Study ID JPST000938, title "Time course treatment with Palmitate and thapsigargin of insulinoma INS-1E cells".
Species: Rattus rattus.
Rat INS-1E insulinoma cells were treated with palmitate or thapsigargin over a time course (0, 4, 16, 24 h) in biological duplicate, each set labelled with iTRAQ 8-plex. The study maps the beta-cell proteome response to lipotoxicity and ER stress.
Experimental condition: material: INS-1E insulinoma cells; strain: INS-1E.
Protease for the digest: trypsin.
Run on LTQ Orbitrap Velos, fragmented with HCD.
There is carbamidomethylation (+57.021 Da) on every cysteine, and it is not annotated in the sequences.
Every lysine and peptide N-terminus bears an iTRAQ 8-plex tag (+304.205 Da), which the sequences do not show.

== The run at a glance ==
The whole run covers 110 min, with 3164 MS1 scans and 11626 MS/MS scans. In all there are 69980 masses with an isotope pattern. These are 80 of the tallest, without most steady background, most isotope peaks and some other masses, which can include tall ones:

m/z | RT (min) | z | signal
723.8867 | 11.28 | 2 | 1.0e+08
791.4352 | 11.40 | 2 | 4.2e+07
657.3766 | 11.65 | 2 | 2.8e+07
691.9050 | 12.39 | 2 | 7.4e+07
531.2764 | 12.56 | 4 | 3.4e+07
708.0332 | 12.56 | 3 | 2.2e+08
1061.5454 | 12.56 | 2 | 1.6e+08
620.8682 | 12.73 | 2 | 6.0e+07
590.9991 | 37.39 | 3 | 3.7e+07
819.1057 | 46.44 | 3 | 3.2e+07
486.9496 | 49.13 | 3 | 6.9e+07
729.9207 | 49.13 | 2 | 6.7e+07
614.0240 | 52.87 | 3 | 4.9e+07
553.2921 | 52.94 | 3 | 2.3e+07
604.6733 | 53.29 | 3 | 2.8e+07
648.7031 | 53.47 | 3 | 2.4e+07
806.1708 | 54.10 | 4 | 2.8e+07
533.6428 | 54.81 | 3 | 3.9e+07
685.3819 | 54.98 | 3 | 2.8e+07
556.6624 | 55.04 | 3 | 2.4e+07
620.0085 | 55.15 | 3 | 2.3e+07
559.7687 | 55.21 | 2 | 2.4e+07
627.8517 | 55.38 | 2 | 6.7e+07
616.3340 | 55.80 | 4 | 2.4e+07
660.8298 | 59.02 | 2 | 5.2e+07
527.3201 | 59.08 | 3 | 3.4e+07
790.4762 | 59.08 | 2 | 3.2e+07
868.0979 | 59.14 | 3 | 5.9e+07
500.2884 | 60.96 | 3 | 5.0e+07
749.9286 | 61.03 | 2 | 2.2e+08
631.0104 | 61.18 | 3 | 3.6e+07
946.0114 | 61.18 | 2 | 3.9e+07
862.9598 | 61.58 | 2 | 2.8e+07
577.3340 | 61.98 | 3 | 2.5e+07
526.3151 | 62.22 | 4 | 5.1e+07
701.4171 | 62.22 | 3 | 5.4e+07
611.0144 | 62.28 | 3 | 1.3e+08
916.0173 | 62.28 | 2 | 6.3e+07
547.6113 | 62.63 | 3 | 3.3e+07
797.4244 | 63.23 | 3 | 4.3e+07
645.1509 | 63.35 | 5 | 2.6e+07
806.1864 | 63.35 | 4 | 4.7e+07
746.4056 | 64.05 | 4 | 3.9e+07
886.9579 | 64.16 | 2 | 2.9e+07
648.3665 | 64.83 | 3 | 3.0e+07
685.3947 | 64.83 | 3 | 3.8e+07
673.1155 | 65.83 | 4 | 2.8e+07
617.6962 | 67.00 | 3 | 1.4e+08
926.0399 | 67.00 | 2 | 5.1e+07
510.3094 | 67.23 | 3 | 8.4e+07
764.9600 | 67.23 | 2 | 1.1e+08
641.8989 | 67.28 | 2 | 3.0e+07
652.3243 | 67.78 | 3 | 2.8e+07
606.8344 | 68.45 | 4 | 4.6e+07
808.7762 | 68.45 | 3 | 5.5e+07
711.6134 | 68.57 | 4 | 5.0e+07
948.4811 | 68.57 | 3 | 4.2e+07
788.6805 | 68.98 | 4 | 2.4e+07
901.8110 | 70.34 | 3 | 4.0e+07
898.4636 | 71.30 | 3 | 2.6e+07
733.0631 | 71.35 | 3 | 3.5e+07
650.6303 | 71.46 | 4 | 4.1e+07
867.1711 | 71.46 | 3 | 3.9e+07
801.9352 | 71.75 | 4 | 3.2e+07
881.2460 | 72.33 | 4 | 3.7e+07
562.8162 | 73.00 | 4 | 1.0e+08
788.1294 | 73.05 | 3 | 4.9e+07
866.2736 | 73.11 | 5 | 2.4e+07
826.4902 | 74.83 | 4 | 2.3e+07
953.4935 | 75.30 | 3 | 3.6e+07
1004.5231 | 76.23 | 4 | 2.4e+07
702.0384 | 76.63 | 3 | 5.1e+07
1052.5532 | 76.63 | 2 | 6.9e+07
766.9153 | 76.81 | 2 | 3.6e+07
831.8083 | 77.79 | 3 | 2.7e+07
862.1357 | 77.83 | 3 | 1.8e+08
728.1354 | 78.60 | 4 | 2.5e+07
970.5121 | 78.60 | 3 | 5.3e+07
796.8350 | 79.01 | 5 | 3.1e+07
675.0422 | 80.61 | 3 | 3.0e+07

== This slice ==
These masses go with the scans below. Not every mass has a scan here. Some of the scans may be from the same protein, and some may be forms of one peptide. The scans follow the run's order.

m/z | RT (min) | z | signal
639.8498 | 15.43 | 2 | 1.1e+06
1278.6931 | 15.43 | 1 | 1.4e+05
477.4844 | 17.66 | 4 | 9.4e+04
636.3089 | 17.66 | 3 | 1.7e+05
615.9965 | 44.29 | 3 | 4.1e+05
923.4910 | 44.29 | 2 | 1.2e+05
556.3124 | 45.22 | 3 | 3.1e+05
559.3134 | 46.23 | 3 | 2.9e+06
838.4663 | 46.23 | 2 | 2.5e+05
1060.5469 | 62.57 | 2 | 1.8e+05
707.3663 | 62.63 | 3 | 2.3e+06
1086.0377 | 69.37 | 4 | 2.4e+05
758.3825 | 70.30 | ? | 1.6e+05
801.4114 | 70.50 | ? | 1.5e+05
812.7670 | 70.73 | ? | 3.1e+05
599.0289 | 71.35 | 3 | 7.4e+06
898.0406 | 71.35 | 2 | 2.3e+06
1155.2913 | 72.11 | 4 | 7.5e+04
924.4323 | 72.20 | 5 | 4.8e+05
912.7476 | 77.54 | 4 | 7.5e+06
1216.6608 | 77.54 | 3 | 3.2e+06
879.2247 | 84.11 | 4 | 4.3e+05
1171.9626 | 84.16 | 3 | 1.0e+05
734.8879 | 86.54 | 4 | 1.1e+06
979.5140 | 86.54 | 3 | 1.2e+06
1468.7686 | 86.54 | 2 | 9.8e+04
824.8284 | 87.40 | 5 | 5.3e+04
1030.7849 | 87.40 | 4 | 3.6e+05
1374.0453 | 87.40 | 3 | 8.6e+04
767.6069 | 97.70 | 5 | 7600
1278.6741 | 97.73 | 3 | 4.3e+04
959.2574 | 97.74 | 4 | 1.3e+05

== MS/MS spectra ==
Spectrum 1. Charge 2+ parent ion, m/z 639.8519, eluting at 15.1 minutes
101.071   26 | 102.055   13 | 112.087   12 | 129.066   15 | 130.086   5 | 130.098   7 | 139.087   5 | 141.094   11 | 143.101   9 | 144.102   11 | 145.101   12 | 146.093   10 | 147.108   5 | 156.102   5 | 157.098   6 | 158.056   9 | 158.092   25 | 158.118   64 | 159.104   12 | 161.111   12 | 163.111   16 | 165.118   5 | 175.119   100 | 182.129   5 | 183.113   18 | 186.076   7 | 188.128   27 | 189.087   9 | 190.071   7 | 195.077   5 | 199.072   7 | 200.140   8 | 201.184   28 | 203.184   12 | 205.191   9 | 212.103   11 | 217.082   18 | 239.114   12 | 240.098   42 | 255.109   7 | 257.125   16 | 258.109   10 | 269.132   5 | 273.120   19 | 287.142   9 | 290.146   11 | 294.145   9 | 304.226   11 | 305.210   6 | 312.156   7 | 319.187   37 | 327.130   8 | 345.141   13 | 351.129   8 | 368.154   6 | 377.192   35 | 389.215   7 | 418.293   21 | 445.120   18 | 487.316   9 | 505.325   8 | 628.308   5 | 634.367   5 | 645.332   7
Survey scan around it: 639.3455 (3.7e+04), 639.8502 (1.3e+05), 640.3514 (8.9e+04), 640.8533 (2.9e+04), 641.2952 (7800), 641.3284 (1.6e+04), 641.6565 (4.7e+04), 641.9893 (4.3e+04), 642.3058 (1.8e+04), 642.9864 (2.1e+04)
Fragment matches: 175.119: y1 +R, 290.146: y2 +D, 389.215: y3 +V, 645.332: y5 +QQ, 418.293: b1 +L, 505.325: b2 +S, 634.367: b3 +E, 158.092: y1-NH3, 273.120: y2-NH3, 628.308: y5-NH3, 487.316: b2-H2O, 327.130: int. SEQ-H2O, 345.141: int. SEQ, 101.071: imm Q, 102.055: imm E, 112.087: imm R-NH3, 305.210: tag ion
Possible identities:
* LSEQQVDR (near certain, 99%)

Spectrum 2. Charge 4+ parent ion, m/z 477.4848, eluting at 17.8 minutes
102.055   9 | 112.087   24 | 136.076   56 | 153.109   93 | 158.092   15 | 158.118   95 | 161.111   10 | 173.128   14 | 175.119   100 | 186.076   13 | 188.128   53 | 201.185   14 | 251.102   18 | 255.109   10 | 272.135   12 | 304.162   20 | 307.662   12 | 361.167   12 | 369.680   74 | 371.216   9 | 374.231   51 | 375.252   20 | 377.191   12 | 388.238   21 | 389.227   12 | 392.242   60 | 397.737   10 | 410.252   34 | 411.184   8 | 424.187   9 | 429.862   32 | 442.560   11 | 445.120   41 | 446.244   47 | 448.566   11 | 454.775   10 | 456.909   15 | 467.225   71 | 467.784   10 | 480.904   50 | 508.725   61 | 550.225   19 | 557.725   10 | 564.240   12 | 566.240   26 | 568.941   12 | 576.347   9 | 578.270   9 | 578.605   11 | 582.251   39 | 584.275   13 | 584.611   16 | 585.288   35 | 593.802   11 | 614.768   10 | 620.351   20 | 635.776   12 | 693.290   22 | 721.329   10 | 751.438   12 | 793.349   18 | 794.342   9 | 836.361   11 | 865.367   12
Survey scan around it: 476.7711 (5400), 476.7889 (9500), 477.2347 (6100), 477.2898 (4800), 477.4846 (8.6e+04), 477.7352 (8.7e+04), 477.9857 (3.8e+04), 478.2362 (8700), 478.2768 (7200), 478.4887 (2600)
Fragment matches: 175.119: y1 +R, 304.162: y2 +E, 467.225: y3 +Y, 582.251: y4 +D, 369.680: y5 2+ +R, 508.725: y7 2+ +YD, 566.240: y8 2+ +D, 429.862: y9 3+ +R, 392.242: b1 +S, 620.351: b3 +ID, 446.244: b5 2+ +RD, 585.288: b7 2+ +YD, 442.560: b8 3+ +R, 480.904: b9 3+ +D, 578.270: b11 3+ +YE, 158.092: y1-NH3, 564.240: y4-H2O, 721.329: y5-NH3, 361.167: y5-NH3 2+, 836.361: y6-NH3, 557.725: y8-NH3 2+, 635.776: y9-NH3 2+, 693.290: y10-NH3 2+, 272.135: int. DR, 550.225: int. DRDY, 102.055: imm E, 112.087: imm R-NH3, 136.076: imm Y, 578.605: b11 3+ isotope
Possible identities:
* SIDRDYDRDYER (near certain, 99%)

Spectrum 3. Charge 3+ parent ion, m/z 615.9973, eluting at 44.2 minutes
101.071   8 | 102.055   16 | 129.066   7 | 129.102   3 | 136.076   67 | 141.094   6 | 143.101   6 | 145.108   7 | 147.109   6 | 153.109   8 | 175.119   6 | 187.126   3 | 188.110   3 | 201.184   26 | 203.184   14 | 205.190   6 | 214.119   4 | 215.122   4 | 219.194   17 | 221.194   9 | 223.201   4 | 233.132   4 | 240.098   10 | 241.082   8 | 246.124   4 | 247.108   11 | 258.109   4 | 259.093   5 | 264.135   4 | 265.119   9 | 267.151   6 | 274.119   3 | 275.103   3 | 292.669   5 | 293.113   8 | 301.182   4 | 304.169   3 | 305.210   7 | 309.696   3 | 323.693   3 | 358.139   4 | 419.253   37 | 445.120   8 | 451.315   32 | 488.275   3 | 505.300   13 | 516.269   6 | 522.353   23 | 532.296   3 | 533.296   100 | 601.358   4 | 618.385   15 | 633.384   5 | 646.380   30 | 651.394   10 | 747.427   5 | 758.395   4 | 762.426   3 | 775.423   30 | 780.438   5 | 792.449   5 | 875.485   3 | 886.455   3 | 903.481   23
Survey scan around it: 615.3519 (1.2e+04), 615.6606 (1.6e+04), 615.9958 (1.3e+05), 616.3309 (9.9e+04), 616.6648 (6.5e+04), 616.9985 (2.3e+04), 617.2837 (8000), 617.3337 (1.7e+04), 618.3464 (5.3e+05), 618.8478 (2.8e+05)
Fragment matches: 451.315: y1 +K, 522.353: y2 +A, 651.394: y3 +E, 780.438: y4 +E, 419.253: b1 +N, 533.296: b2 +N, 646.380: b3 +I, 775.423: b4 +E, 903.481: b5 +Q, 633.384: y3-H2O, 762.426: y4-H2O, 516.269: b2-NH3, 758.395: b4-NH3, 886.455: b5-NH3, 505.300: a2, 618.385: a3, 747.427: a4, 875.485: a5, 240.098: int. EQ-H2O, 241.082: int. EE-H2O, 258.109: int. EQ, 259.093: int. EE, 265.119: int. YE-CO, 275.103: int. YE-H2O, 293.113: int. YE, 101.071: imm Q, 102.055: imm E, 136.076: imm Y, 305.210: tag ion
Possible identities:
* NNIEQYEEAK (near certain, 99%)

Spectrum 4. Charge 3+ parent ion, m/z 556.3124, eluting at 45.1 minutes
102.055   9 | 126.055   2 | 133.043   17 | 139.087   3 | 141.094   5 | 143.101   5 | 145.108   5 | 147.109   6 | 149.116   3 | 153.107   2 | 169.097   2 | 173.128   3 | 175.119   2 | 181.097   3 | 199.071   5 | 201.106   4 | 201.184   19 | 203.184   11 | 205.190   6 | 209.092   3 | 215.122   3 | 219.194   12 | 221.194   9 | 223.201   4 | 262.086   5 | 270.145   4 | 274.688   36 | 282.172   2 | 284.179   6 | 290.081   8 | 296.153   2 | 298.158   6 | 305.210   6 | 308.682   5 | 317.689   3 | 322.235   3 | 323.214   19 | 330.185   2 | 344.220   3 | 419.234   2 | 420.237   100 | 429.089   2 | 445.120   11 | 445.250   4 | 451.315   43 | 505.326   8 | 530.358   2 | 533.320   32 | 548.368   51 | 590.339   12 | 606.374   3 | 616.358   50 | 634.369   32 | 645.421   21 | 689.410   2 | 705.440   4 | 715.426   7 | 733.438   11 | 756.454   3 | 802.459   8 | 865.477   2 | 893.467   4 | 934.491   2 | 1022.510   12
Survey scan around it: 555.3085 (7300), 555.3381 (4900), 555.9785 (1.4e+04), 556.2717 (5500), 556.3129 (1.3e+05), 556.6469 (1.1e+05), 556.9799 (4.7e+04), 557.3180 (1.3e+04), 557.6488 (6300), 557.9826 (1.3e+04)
Fragment matches: 451.315: y1 +K, 548.368: y2 +P, 274.688: y2 2+, 645.421: y3 +P, 323.214: y3 2+, 934.491: y5 +CE, 420.237: b1 +D, 533.320: b2 +L, 634.369: b3 +T, 733.438: b4 +V, 893.467: b5 +C, 1022.510: b6 +E, 530.358: y2-H2O, 756.454: y4-H2O, 616.358: b3-H2O, 715.426: b4-H2O, 505.326: a2, 606.374: a3, 705.440: a4, 865.477: a5, 262.086: int. CE-CO, 290.081: int. CE, 102.055: imm E, 133.043: imm C(cam), 305.210: tag ion
Possible identities:
* DLTVCEPPK (likely, 80%)
* DITVCEPPK (long shot, 20%)

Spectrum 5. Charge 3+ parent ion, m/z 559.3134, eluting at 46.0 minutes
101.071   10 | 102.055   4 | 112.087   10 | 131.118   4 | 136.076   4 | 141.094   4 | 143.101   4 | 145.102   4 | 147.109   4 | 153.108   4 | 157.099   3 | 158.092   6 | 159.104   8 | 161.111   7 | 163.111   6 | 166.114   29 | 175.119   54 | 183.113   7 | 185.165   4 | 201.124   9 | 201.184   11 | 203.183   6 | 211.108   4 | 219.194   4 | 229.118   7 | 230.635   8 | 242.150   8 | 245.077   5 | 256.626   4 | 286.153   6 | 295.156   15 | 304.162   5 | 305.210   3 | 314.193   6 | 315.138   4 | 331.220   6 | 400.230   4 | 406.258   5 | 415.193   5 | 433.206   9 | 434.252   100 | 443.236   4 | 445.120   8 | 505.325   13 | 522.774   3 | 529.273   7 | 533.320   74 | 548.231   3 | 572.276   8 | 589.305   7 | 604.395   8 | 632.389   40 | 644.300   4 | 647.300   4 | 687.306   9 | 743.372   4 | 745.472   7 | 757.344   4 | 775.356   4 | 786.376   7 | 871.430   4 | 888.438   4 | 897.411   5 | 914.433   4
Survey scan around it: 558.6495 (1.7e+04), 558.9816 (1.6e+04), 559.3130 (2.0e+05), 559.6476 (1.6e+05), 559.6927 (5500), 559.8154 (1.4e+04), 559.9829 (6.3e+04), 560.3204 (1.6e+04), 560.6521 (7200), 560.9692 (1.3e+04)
Fragment matches: 175.119: y1 +R, 331.220: y2 +R, 166.114: y2 2+, 230.635: y3 2+ +E, 589.305: y4 +E, 295.156: y4 2+, 522.774: y8 2+, 434.252: b1 +E, 533.320: b2 +V, 632.389: b3 +V, 745.472: b4 +L, 158.092: y1-NH3, 314.193: y2-NH3, 443.236: y3-NH3, 572.276: y4-NH3, 286.153: y4-H2O 2+, 687.306: y5-NH3, 786.376: y6-NH3, 914.433: y7-NH3, 406.258: a1, 505.325: a2, 604.395: a3, 242.150: int. LQ, 245.077: int. DE, 415.193: int. EER, 101.071: imm Q, 102.055: imm E, 112.087: imm R-NH3, 305.210: tag ion
Possible identities:
* EVVLQVDEERR (near certain, 99%)

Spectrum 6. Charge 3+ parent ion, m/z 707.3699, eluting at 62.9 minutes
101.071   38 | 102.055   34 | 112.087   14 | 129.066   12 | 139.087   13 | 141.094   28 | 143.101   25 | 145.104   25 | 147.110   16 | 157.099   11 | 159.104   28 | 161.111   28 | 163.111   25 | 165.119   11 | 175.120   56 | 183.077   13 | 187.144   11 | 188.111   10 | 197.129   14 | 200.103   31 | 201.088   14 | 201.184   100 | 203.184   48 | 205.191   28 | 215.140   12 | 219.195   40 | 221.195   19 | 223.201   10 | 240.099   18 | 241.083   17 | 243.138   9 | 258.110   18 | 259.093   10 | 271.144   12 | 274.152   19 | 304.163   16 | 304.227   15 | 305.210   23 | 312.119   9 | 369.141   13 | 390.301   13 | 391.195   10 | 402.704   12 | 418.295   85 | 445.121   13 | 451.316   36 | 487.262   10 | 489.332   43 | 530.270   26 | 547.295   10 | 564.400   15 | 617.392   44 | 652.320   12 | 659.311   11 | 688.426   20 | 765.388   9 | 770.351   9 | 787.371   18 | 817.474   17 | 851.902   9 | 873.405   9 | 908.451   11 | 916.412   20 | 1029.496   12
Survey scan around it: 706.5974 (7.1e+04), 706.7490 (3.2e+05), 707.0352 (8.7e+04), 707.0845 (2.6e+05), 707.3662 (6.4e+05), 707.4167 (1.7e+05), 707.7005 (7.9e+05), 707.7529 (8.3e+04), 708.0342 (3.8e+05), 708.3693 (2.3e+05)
Fragment matches: 175.120: y1 +R, 304.163: y2 +E, 547.295: y4 +SR, 274.152: y4 2+, 402.704: y6 2+ +QE, 652.320: y10 2+, 851.902: y14 2+, 418.295: b1 +L, 489.332: b2 +A, 617.392: b3 +Q, 688.426: b4 +A, 817.474: b5 +E, 530.270: y4-NH3, 659.311: y5-NH3, 787.371: y6-NH3, 916.412: y7-NH3, 1029.496: y8-NH3, 390.301: a1, 271.144: int. AQA, 101.071: imm Q, 102.055: imm E, 112.087: imm R-NH3, 305.210: tag ion
Possible identities:
* LAQAEEQLEQESRER (near certain, 99%)

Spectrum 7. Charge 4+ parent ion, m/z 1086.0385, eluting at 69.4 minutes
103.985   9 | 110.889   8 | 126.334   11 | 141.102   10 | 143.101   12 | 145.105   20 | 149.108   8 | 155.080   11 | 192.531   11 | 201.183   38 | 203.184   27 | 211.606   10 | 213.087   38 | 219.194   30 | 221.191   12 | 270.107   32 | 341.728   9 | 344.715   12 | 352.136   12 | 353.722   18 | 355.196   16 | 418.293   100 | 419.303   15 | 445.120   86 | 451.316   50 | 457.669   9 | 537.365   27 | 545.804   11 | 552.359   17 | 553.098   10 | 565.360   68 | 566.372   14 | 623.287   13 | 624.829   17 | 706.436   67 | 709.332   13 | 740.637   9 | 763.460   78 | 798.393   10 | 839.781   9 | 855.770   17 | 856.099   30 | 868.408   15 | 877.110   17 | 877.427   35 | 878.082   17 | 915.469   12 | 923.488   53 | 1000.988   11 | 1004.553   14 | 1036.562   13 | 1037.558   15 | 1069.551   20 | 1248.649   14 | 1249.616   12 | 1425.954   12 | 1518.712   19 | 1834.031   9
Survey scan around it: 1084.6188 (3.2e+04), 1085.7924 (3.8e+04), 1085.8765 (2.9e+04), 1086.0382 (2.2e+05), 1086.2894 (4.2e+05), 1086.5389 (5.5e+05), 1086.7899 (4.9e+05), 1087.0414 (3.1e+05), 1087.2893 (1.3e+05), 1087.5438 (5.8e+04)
Fragment matches: 451.316: y1 +K, 552.359: y2 +T, 706.436: y4 +PG, 353.722: y4 2+, 763.460: y5 +G, 923.488: y6 +C, 1036.562: y7 +I, 1248.649: y9 +PD, 624.829: y9 2+, 418.293: b1 +L, 565.360: b2 +F, 1004.553: b7, 877.110: b18 3+, 1518.712: b21 2+ +IM[Oxidation]F, 344.715: y4-H2O 2+, 1249.616: b17-NH3 2+, 537.365: a2, 155.080: int. PG, 213.087: int. PD, 270.107: int. GPD, 352.136: int. M[Oxidation]FG, 419.303: b1 isotope, 566.372: b2 isotope, 1037.558: y7 isotope
Possible identities:
* LFPGGLDQKDM[Oxidation]HGDSEYNIM[Oxidation]FGPDICGPGTK (very likely, 90%)

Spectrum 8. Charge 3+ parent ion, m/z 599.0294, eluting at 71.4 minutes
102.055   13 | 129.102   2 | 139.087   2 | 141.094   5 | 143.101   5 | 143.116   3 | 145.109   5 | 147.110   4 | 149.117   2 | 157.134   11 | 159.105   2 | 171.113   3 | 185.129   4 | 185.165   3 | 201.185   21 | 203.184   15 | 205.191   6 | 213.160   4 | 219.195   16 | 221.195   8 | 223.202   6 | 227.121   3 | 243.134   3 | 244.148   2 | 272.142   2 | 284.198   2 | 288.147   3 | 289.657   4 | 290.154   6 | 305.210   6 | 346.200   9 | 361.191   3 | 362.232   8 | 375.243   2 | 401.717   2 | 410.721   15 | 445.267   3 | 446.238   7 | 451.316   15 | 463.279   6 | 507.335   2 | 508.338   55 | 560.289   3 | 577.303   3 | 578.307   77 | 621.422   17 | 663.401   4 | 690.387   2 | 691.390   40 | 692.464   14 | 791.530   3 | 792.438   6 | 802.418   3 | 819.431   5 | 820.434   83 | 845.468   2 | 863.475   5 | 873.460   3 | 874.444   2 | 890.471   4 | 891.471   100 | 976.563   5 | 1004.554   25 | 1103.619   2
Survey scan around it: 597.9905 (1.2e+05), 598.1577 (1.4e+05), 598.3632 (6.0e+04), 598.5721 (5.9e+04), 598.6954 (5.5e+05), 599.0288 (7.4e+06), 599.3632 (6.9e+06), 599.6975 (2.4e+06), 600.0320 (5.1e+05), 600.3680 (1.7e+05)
Fragment matches: 451.316: y1 +K, 508.338: y2 +G, 621.422: y3 +I, 692.464: y4 +A, 791.530: y5 +V, 362.232: b1 +G, 463.279: b2 +T, 578.307: b3 +D, 691.390: b4 +L, 820.434: b5 +E, 891.471: b6 +A, 1004.554: b7 +L, 1103.619: b8 +V, 445.267: b2-H2O, 560.289: b3-H2O, 802.418: b5-H2O, 873.460: b6-H2O, 663.401: a4, 792.438: a5, 863.475: a6, 976.563: a7, 143.116: int. VA-CO, 157.134: int. AL-CO, 171.113: int. VA, 185.129: int. AL, 185.165: int. LV-CO, 213.160: int. LV, 243.134: int. LE, 284.198: int. ALV, 102.055: imm E, 305.210: tag ion
Possible identities:
* GTDLEALVAIGK (near certain, 99%)

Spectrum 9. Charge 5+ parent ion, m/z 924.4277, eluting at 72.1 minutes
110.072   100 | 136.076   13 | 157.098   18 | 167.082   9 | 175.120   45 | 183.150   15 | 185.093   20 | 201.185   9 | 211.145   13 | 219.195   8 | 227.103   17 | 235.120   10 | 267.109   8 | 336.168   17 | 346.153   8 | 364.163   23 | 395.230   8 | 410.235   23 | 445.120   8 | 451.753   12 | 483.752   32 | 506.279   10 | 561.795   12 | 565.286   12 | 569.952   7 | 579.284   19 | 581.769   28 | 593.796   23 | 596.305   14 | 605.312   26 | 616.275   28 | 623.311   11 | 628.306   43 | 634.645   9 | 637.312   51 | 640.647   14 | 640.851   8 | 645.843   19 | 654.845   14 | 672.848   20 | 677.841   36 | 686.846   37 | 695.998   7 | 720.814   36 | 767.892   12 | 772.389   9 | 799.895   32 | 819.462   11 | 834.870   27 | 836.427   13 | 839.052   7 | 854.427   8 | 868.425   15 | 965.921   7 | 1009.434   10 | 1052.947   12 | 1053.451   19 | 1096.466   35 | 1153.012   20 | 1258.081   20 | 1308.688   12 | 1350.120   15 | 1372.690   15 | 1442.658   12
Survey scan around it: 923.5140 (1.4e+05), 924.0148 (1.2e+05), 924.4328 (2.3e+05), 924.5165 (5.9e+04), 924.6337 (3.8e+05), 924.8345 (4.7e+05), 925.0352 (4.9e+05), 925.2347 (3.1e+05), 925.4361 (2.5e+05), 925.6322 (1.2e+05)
Fragment matches: 175.120: y1 +R, 616.275: y4 +YYD, 581.769: y8 2+, 720.814: y10 2+ +YD, 834.870: y12 2+ +LD, 965.921: y14 2+ +FD, 1009.434: y15 2+ +S, 1052.947: y16 2+ +S, 1096.466: y17 2+ +S, 1153.012: y18 2+ +L, 1258.081: y20 2+ +PL, 839.052: y20 3+, 1350.120: y22 2+ +PS, 819.462: b5, 410.235: b5 2+, 483.752: b6 2+ +M[Oxidation], 565.286: b7 2+ +Y, 593.796: b8 2+ +G, 637.312: b9 2+ +S, 1372.690: b10 +V, 686.846: b10 2+, 799.895: b12 2+ +PE, 868.425: b13 2+ +H, 579.284: b13 3+, 640.647: b15 3+ +PS, 628.306: b9-H2O 2+, 1308.688: b10-CH4SO, 677.841: b10-H2O 2+, 157.098: int. PS-CO, 167.082: int. PS-H2O, 183.150: int. PL-CO, 185.093: int. PS, 211.145: int. PL, 227.103: int. PE, 235.120: int. HP, 267.109: int. EH, 346.153: int. PEH-H2O, 364.163: int. PEH, 395.230: int. PSPL, 110.072: imm H, 136.076: imm Y, 1053.451: y16 2+ isotope
Possible identities:
* RSAAEM[Oxidation]YGSVPEHPSPSPLLSSSFDLDYDFQRDYYDR (near certain, 99%)

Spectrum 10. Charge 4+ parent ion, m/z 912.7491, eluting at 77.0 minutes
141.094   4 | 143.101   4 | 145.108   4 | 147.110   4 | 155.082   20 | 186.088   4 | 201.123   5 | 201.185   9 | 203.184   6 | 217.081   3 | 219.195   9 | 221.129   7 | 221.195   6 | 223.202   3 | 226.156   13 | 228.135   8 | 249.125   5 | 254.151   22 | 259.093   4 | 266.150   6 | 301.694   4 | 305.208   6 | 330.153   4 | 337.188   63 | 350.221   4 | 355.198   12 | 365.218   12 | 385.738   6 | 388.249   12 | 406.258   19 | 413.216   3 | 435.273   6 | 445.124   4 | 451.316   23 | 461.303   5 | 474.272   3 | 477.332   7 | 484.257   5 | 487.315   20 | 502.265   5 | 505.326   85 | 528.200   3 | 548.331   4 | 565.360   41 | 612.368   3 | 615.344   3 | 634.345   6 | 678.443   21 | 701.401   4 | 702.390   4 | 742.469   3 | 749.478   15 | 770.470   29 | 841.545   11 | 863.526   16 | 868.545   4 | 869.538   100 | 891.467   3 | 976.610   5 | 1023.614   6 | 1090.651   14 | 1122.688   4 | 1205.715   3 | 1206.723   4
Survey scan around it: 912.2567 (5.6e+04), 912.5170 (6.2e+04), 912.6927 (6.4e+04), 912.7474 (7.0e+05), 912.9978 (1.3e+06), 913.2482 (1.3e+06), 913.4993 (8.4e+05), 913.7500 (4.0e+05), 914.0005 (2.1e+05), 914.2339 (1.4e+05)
Fragment matches: 451.316: y1 +K, 565.360: y2 +N, 678.443: y3 +I, 749.478: y4 +A, 863.526: y5 +N, 976.610: y6 +L, 1090.651: y7 +N, 406.258: b1 +T, 505.326: b2 +V, 770.470: b5 +PPA, 869.538: b6 +V, 1023.614: b8 +PG, 1122.688: b9 +V, 548.331: y2-NH3, 487.315: b2-H2O, 1205.715: b10-H2O, 477.332: a2, 742.469: a5, 841.545: a6, 155.082: int. PG, 186.088: int. GQ, 201.123: int. VT, 217.081: int. SE, 221.129: int. TF-CO, 228.135: int. IN, 249.125: int. TF, 254.151: int. VPG, 259.093: int. EE, 266.150: int. PPA, 355.198: int. PGVT, 365.218: int. VPPA, 413.216: int. NLNA, 502.265: int. PGVTF, 615.344: int. PGVTFL, 305.208: tag ion, 1206.723: b10-H2O isotope
Possible identities:
* TVPPAVPGVTFLSGGQSEEEASINLNAINK (very likely, 90%)

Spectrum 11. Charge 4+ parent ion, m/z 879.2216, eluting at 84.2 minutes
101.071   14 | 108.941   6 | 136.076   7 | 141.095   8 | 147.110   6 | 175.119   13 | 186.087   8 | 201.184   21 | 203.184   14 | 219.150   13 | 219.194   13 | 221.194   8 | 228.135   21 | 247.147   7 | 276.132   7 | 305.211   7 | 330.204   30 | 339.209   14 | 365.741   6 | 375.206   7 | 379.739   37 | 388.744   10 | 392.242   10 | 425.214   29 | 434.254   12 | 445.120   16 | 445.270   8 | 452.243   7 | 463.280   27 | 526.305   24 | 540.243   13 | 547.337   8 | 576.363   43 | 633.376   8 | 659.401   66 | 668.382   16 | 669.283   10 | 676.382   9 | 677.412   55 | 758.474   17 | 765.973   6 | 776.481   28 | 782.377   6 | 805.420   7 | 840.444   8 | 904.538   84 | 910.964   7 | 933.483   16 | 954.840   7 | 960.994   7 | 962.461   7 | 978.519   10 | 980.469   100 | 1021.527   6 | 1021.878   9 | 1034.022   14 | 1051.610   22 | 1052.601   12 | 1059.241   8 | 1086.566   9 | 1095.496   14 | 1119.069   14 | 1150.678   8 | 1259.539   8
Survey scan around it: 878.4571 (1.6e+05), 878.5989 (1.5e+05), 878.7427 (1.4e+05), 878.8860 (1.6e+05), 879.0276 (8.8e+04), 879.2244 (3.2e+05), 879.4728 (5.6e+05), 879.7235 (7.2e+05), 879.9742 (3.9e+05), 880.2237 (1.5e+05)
Fragment matches: 175.119: y1 +R, 425.214: y3 +SY, 540.243: y4 +D, 669.283: y5 +E, 782.377: y6 +I, 980.469: y8 +PT, 1095.496: y9 +D, 392.242: b1 +S, 463.280: b2 +A, 576.363: b3 +L, 677.412: b4 +T, 776.481: b5 +V, 904.538: b6 +Q, 1051.610: b7 +F, 1150.678: b8 +V, 962.461: y8-H2O, 445.270: b2-H2O, 659.401: b4-H2O, 758.474: b5-H2O, 186.087: int. QG, 219.150: int. FV-CO, 228.135: int. VQ, 247.147: int. FV, 276.132: int. QF, 375.206: int. VQF, 840.444: int. EKYD, 101.071: imm Q, 136.076: imm Y, 305.211: tag ion, 1052.601: b7 isotope
Possible identities:
* SALTVQFVQGIFVEKYDPTIEDSYR (near certain, 99%)

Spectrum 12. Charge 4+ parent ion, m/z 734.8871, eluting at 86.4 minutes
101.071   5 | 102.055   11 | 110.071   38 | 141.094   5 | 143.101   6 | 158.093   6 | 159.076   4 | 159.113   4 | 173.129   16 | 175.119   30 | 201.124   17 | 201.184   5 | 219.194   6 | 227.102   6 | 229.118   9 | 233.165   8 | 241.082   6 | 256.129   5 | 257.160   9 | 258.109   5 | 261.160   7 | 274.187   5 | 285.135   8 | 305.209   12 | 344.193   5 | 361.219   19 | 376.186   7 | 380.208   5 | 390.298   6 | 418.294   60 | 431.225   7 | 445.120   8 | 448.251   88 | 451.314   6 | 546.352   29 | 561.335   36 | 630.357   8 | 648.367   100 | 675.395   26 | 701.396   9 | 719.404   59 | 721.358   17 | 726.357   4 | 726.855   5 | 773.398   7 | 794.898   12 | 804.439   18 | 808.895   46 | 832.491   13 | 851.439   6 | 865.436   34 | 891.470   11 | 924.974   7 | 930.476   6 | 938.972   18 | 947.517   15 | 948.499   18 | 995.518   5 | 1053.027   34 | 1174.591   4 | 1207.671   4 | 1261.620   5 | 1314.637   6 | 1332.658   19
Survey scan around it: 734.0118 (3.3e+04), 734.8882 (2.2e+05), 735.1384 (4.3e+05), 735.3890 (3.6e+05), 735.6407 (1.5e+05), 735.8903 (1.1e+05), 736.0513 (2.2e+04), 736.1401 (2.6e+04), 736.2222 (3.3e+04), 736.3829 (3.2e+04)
Fragment matches: 175.119: y1 +R, 274.187: y2 +V, 361.219: y3 +S, 448.251: y4 +S, 561.335: y5 +L, 648.367: y6 +S, 719.404: y7 +A, 832.491: y8 +L, 947.517: y9 +D, 1207.671: y11 +FL, 418.294: b1 +I, 546.352: b2 +Q, 675.395: b3 +E, 804.439: b4 +E, 891.470: b5 +S, 948.499: b6 +G, 1174.591: b8 +PE, 1261.620: b9 +S, 1332.658: b10 +A, 808.895: b12 2+ +HF, 865.436: b13 2+ +L, 938.972: b14 2+ +F, 995.518: b15 2+ +L, 1053.027: b16 2+ +D, 158.093: y1-NH3, 257.160: y2-NH3, 344.193: y3-NH3, 431.225: y4-NH3, 630.357: y6-H2O, 701.396: y7-H2O, 930.476: b6-H2O, 1314.637: b10-H2O, 726.357: b11-H2O 2+, 726.855: b11-NH3 2+, 390.298: a1, 159.076: int. SA, 173.129: int. SL-CO, 201.124: int. SL, 227.102: int. PE, 229.118: int. LD, 233.165: int. FL-CO, 258.109: int. QE, 261.160: int. FL, 285.135: int. HF, 376.186: int. FLD, 101.071: imm Q, 102.055: imm E, 110.071: imm H, 305.209: tag ion
Possible identities:
* IQEESGPESAHFLFLDLASLSSVR (near certain, 99%)

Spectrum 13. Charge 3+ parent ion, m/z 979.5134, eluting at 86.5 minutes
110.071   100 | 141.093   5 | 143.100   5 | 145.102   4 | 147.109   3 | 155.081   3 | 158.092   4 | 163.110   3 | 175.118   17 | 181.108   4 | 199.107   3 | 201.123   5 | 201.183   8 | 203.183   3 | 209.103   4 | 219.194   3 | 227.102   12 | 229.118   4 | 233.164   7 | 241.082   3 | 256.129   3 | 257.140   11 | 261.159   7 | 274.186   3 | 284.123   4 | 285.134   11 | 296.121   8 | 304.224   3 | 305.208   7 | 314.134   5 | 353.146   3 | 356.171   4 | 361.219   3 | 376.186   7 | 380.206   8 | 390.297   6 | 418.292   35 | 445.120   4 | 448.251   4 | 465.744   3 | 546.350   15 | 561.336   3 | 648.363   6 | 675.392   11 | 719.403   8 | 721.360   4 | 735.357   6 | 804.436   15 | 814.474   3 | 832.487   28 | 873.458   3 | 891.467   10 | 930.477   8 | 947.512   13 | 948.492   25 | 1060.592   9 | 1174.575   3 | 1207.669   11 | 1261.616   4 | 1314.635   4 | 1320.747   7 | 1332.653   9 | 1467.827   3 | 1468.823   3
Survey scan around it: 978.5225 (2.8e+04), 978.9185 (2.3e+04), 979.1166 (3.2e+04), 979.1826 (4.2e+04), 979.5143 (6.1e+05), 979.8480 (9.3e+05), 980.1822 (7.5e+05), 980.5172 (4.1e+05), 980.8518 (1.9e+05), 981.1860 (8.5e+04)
Same neutral mass as scan 12, at another charge and at about the same time. The peaks in common include that scan's y3, y4, y5, y6, y7, y8, y9 and y11.
Fragment matches: 175.118: y1 +R, 274.186: y2 +V, 361.219: y3 +S, 448.251: y4 +S, 561.336: y5 +L, 648.363: y6 +S, 719.403: y7 +A, 832.487: y8 +L, 947.512: y9 +D, 1060.592: y10 +L, 1207.669: y11 +F, 1320.747: y12 +L, 1467.827: y13 +F, 418.292: b1 +I, 546.350: b2 +Q, 675.392: b3 +E, 804.436: b4 +E, 891.467: b5 +S, 948.492: b6 +G, 1174.575: b8 +PE, 1261.616: b9 +S, 1332.653: b10 +A, 735.357: b11 2+ +H, 158.092: y1-NH3, 814.474: y8-H2O, 465.744: y9-NH3 2+, 873.458: b5-H2O, 930.477: b6-H2O, 1314.635: b10-H2O, 390.297: a1, 155.081: int. GP, 181.108: int. AH-CO, 199.107: int. PE-CO, 201.123: int. SL, 209.103: int. AH, 227.102: int. PE, 229.118: int. LD, 233.164: int. FL-CO, 257.140: int. HF-CO, 261.159: int. FL, 284.123: int. GPE, 285.134: int. HF, 296.121: int. PES-H2O, 314.134: int. PES, 356.171: int. AHF, 376.186: int. FLD, 110.071: imm H, 305.208: tag ion, 1468.823: y13 isotope
Possible identities:
* IQEESGPESAHFLFLDLASLSSVR (near certain, 99%)

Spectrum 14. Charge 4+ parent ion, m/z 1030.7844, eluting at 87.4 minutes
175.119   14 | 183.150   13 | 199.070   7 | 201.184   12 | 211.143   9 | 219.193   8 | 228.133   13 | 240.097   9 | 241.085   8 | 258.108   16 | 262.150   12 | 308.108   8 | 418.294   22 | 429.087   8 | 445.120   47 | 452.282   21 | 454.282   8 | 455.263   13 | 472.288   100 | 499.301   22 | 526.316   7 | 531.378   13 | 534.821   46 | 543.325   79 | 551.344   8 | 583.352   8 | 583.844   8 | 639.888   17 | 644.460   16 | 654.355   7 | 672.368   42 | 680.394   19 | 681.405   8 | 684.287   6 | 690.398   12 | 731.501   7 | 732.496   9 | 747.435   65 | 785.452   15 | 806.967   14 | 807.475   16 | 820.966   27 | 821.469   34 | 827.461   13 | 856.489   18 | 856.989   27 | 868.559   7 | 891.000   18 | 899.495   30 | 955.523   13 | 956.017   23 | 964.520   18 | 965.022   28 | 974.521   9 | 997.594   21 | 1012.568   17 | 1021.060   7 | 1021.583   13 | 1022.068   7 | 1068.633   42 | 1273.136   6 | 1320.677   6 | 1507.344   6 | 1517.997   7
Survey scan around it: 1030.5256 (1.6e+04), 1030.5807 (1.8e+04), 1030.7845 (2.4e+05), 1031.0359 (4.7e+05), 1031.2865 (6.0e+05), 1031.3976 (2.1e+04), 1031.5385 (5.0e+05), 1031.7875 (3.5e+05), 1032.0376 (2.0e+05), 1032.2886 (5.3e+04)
Fragment matches: 175.119: y1 +R, 262.150: y2 +S, 472.288: y4 +PI, 543.325: y5 +A, 672.368: y6 +E, 785.452: y7 +L, 899.495: y8 +N, 1012.568: y9 +L, 418.294: b1 +L, 531.378: b2 +L, 644.460: b3 +I, 731.501: b4 +S, 868.559: b5 +H, 997.594: b6 +E, 499.301: b6 2+, 1068.633: b7 +A, 534.821: b7 2+, 583.352: b8 2+ +P, 639.888: b9 2+ +L, 747.435: b12 2+ +TGG, 820.966: b13 2+ +F, 856.489: b14 2+ +A, 964.520: b16 2+ +SE, 1021.060: b17 2+ +I, 454.282: y4-H2O, 455.263: y4-NH3, 228.133: y4-NH3 2+, 654.355: y6-H2O, 681.405: b10-H2O 2+, 891.000: b15-H2O 2+, 955.523: b16-H2O 2+, 183.150: int. PL-CO, 211.143: int. PL, 240.097: int. QE-H2O, 258.108: int. QE, 308.108: int. CF, 583.844: b8 2+ isotope, 821.469: b13 2+ isotope, 856.989: b14 2+ isotope, 956.017: b16-H2O 2+ isotope, 965.022: b16 2+ isotope
Possible identities:
* LLISHEAPLTGGFASEISSTVQEECFLNLEAPISR (near certain, 99%)

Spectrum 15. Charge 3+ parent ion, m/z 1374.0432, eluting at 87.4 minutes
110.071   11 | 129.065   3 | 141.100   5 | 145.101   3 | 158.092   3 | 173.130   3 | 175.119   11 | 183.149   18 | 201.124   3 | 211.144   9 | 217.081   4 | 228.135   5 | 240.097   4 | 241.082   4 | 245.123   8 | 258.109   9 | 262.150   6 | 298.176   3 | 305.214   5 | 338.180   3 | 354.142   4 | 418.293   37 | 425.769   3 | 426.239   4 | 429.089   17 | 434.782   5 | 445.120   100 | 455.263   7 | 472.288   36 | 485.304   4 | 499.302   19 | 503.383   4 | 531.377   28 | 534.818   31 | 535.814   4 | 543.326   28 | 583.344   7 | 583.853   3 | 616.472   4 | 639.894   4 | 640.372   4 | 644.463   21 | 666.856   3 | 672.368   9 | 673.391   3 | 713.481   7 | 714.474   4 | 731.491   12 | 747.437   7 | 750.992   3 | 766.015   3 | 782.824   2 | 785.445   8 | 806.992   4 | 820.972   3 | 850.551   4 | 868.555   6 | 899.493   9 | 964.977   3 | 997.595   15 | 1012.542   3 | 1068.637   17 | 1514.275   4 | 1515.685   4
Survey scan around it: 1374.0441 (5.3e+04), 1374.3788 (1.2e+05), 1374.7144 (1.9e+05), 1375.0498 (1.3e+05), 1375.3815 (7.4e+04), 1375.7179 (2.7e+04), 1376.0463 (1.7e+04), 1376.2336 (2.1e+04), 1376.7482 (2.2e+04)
The same neutral mass as scan 14, at another charge and at about the same time. The peaks in common include that scan's b13 2+, y1, y2, y4, y5, y6, y7 and y8.
Fragment matches: 175.119: y1 +R, 262.150: y2 +S, 472.288: y4 +PI, 543.326: y5 +A, 672.368: y6 +E, 785.445: y7 +L, 899.493: y8 +N, 418.293: b1 +L, 531.377: b2 +L, 644.463: b3 +I, 731.491: b4 +S, 868.555: b5 +H, 434.782: b5 2+, 997.595: b6 +E, 499.302: b6 2+, 1068.637: b7 +A, 534.818: b7 2+, 583.344: b8 2+ +P, 639.894: b9 2+ +L, 747.437: b12 2+ +TGG, 820.972: b13 2+ +F, 158.092: y1-NH3, 245.123: y2-NH3, 455.263: y4-NH3, 228.135: y4-NH3 2+, 713.481: b4-H2O, 850.551: b5-H2O, 425.769: b5-H2O 2+, 503.383: a2, 616.472: a3, 173.130: int. IS-CO, 183.149: int. PL-CO, 201.124: int. IS, 211.144: int. PL, 217.081: int. SE, 240.097: int. QE-H2O, 258.109: int. QE, 298.176: int. PIS, 338.180: int. ISH, 354.142: int. SHE, 426.239: int. PLTGG, 110.071: imm H, 305.214: tag ion, 583.853: b8 2+ isotope, 714.474: b4-H2O isotope
Possible identities:
* LLISHEAPLTGGFASEISSTVQEECFLNLEAPISR (near certain, 99%)

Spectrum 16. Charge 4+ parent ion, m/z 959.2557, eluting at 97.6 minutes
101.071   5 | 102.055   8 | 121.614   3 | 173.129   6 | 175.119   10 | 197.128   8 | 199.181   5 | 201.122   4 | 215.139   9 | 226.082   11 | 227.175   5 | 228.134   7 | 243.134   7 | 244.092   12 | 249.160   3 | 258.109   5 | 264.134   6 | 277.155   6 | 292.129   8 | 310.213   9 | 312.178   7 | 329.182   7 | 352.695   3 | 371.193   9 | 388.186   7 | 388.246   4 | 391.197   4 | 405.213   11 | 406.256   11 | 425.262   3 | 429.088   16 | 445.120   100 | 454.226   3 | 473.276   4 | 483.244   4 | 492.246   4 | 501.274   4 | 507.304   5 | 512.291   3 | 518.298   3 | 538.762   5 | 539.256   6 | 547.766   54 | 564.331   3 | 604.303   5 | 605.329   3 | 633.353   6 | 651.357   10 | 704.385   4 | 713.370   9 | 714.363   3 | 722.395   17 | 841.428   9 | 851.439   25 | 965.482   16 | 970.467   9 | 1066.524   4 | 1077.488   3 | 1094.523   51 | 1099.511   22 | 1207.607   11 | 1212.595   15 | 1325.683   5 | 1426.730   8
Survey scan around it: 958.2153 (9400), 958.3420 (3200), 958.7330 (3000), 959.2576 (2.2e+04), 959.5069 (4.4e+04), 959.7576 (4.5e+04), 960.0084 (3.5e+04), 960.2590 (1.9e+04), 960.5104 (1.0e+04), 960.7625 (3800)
Fragment matches: 175.119: y1 +R, 312.178: y2 +H, 425.262: y3 +L, 512.291: y4 +S, 713.370: y6 +SN, 841.428: y7 +Q, 970.467: y8 +E, 1099.511: y9 +E, 1212.595: y10 +I, 1325.683: y11 +L, 1426.730: y12 +T, 406.256: b1 +T, 507.304: b2 +T, 564.331: b3 +G, 651.357: b4 +S, 722.395: b5 +A, 851.439: b6 +E, 965.482: b7 +N, 1094.523: b8 +E, 1207.607: b9 +I, 633.353: b4-H2O, 704.385: b5-H2O, 1077.488: b8-NH3, 1066.524: a8, 173.129: int. TV-CO, 197.128: int. LT-H2O, 199.181: int. IL-CO, 201.122: int. TV, 215.139: int. LT, 226.082: int. EN-H2O, 227.175: int. IL, 228.134: int. VQ, 243.134: int. EI, 244.092: int. EN, 249.160: int. YL-CO, 258.109: int. EQ, 264.134: int. QY-CO, 277.155: int. YL, 292.129: int. QY, 329.182: int. TVQ, 371.193: int. LEQ, 391.197: int. VQY, 405.213: int. QYL, 492.246: int. TVQY, 518.298: int. QYLL, 101.071: imm Q, 102.055: imm E, 714.363: y6 isotope
Possible identities:
* TTGSAENEILTVQYLLEQITLIEEQSNSLHR (near certain, 99%)

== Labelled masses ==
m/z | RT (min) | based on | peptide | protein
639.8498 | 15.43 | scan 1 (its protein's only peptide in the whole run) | LSEQQVDR | Card19 (rests on one peptide)
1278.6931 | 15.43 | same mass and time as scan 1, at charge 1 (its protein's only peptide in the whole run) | LSEQQVDR | Card19 (rests on one peptide)
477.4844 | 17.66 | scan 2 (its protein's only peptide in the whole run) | SIDRDYDRDYER | Tjp2 (rests on one peptide)
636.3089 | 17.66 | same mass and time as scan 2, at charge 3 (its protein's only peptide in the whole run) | SIDRDYDRDYER | Tjp2 (rests on one peptide)
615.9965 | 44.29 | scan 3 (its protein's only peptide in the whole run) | NNIEQYEEAK | Samd9 (rests on one peptide)
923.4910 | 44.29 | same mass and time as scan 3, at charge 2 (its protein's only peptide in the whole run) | NNIEQYEEAK | Samd9 (rests on one peptide)
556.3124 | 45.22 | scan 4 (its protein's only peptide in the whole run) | DLTVCEPPK (I or L uncertain) | Lsm14a (rests on one peptide)
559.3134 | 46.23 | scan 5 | EVVLQVDEERR | Myh14
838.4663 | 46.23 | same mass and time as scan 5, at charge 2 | EVVLQVDEERR | Myh14
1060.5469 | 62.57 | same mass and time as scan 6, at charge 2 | LAQAEEQLEQESRER | Myh14
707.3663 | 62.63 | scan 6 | LAQAEEQLEQESRER | Myh14
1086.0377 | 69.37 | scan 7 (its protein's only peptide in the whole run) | LFPGGLDQKDM[Oxidation]HGDSEYNIM[Oxidation]FGPDICGPGTK | Calr (rests on one peptide)
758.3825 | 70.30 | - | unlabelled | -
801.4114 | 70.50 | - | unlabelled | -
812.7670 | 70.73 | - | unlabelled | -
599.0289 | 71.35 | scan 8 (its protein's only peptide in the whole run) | GTDLEALVAIGK | Nbas (rests on one peptide)
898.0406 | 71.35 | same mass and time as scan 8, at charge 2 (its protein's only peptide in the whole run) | GTDLEALVAIGK | Nbas (rests on one peptide)
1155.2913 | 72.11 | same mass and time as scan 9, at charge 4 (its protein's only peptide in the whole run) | RSAAEM[Oxidation]YGSVPEHPSPSPLLSSSFDLDYDFQRDYYDR | Hnrnpc (rests on one peptide)
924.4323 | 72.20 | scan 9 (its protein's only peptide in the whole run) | RSAAEM[Oxidation]YGSVPEHPSPSPLLSSSFDLDYDFQRDYYDR | Hnrnpc (rests on one peptide)
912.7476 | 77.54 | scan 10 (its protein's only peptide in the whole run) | TVPPAVPGVTFLSGGQSEEEASINLNAINK | Aldoa (rests on one peptide)
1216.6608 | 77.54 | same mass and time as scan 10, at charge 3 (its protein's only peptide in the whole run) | TVPPAVPGVTFLSGGQSEEEASINLNAINK | Aldoa (rests on one peptide)
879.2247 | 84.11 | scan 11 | SALTVQFVQGIFVEKYDPTIEDSYR | Rap1a (or a close relative)
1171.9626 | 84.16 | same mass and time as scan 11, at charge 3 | SALTVQFVQGIFVEKYDPTIEDSYR | Rap1a (or a close relative)
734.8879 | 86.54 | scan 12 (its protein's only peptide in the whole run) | IQEESGPESAHFLFLDLASLSSVR | Dhrsx (rests on one peptide)
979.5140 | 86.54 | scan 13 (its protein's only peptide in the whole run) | IQEESGPESAHFLFLDLASLSSVR | Dhrsx (rests on one peptide)
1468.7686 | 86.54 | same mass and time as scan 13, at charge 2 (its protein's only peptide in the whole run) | IQEESGPESAHFLFLDLASLSSVR | Dhrsx (rests on one peptide)
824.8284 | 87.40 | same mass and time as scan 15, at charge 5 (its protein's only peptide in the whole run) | LLISHEAPLTGGFASEISSTVQEECFLNLEAPISR | Bckdhb (rests on one peptide)
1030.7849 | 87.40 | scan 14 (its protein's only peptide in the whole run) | LLISHEAPLTGGFASEISSTVQEECFLNLEAPISR | Bckdhb (rests on one peptide)
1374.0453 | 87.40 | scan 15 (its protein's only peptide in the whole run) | LLISHEAPLTGGFASEISSTVQEECFLNLEAPISR | Bckdhb (rests on one peptide)
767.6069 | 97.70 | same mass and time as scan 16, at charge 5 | TTGSAENEILTVQYLLEQITLIEEQSNSLHR | Ermp1
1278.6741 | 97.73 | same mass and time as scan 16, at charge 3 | TTGSAENEILTVQYLLEQITLIEEQSNSLHR | Ermp1
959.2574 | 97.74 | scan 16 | TTGSAENEILTVQYLLEQITLIEEQSNSLHR | Ermp1

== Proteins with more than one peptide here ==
- Scans 5 and 6: 2 peptides of Myosin heavy chain 14 (Myh14, A0A8I6A9A3, Rattus norvegicus). These scans cover residues 1885-1899 and 1915-1925 of its 2041 residues.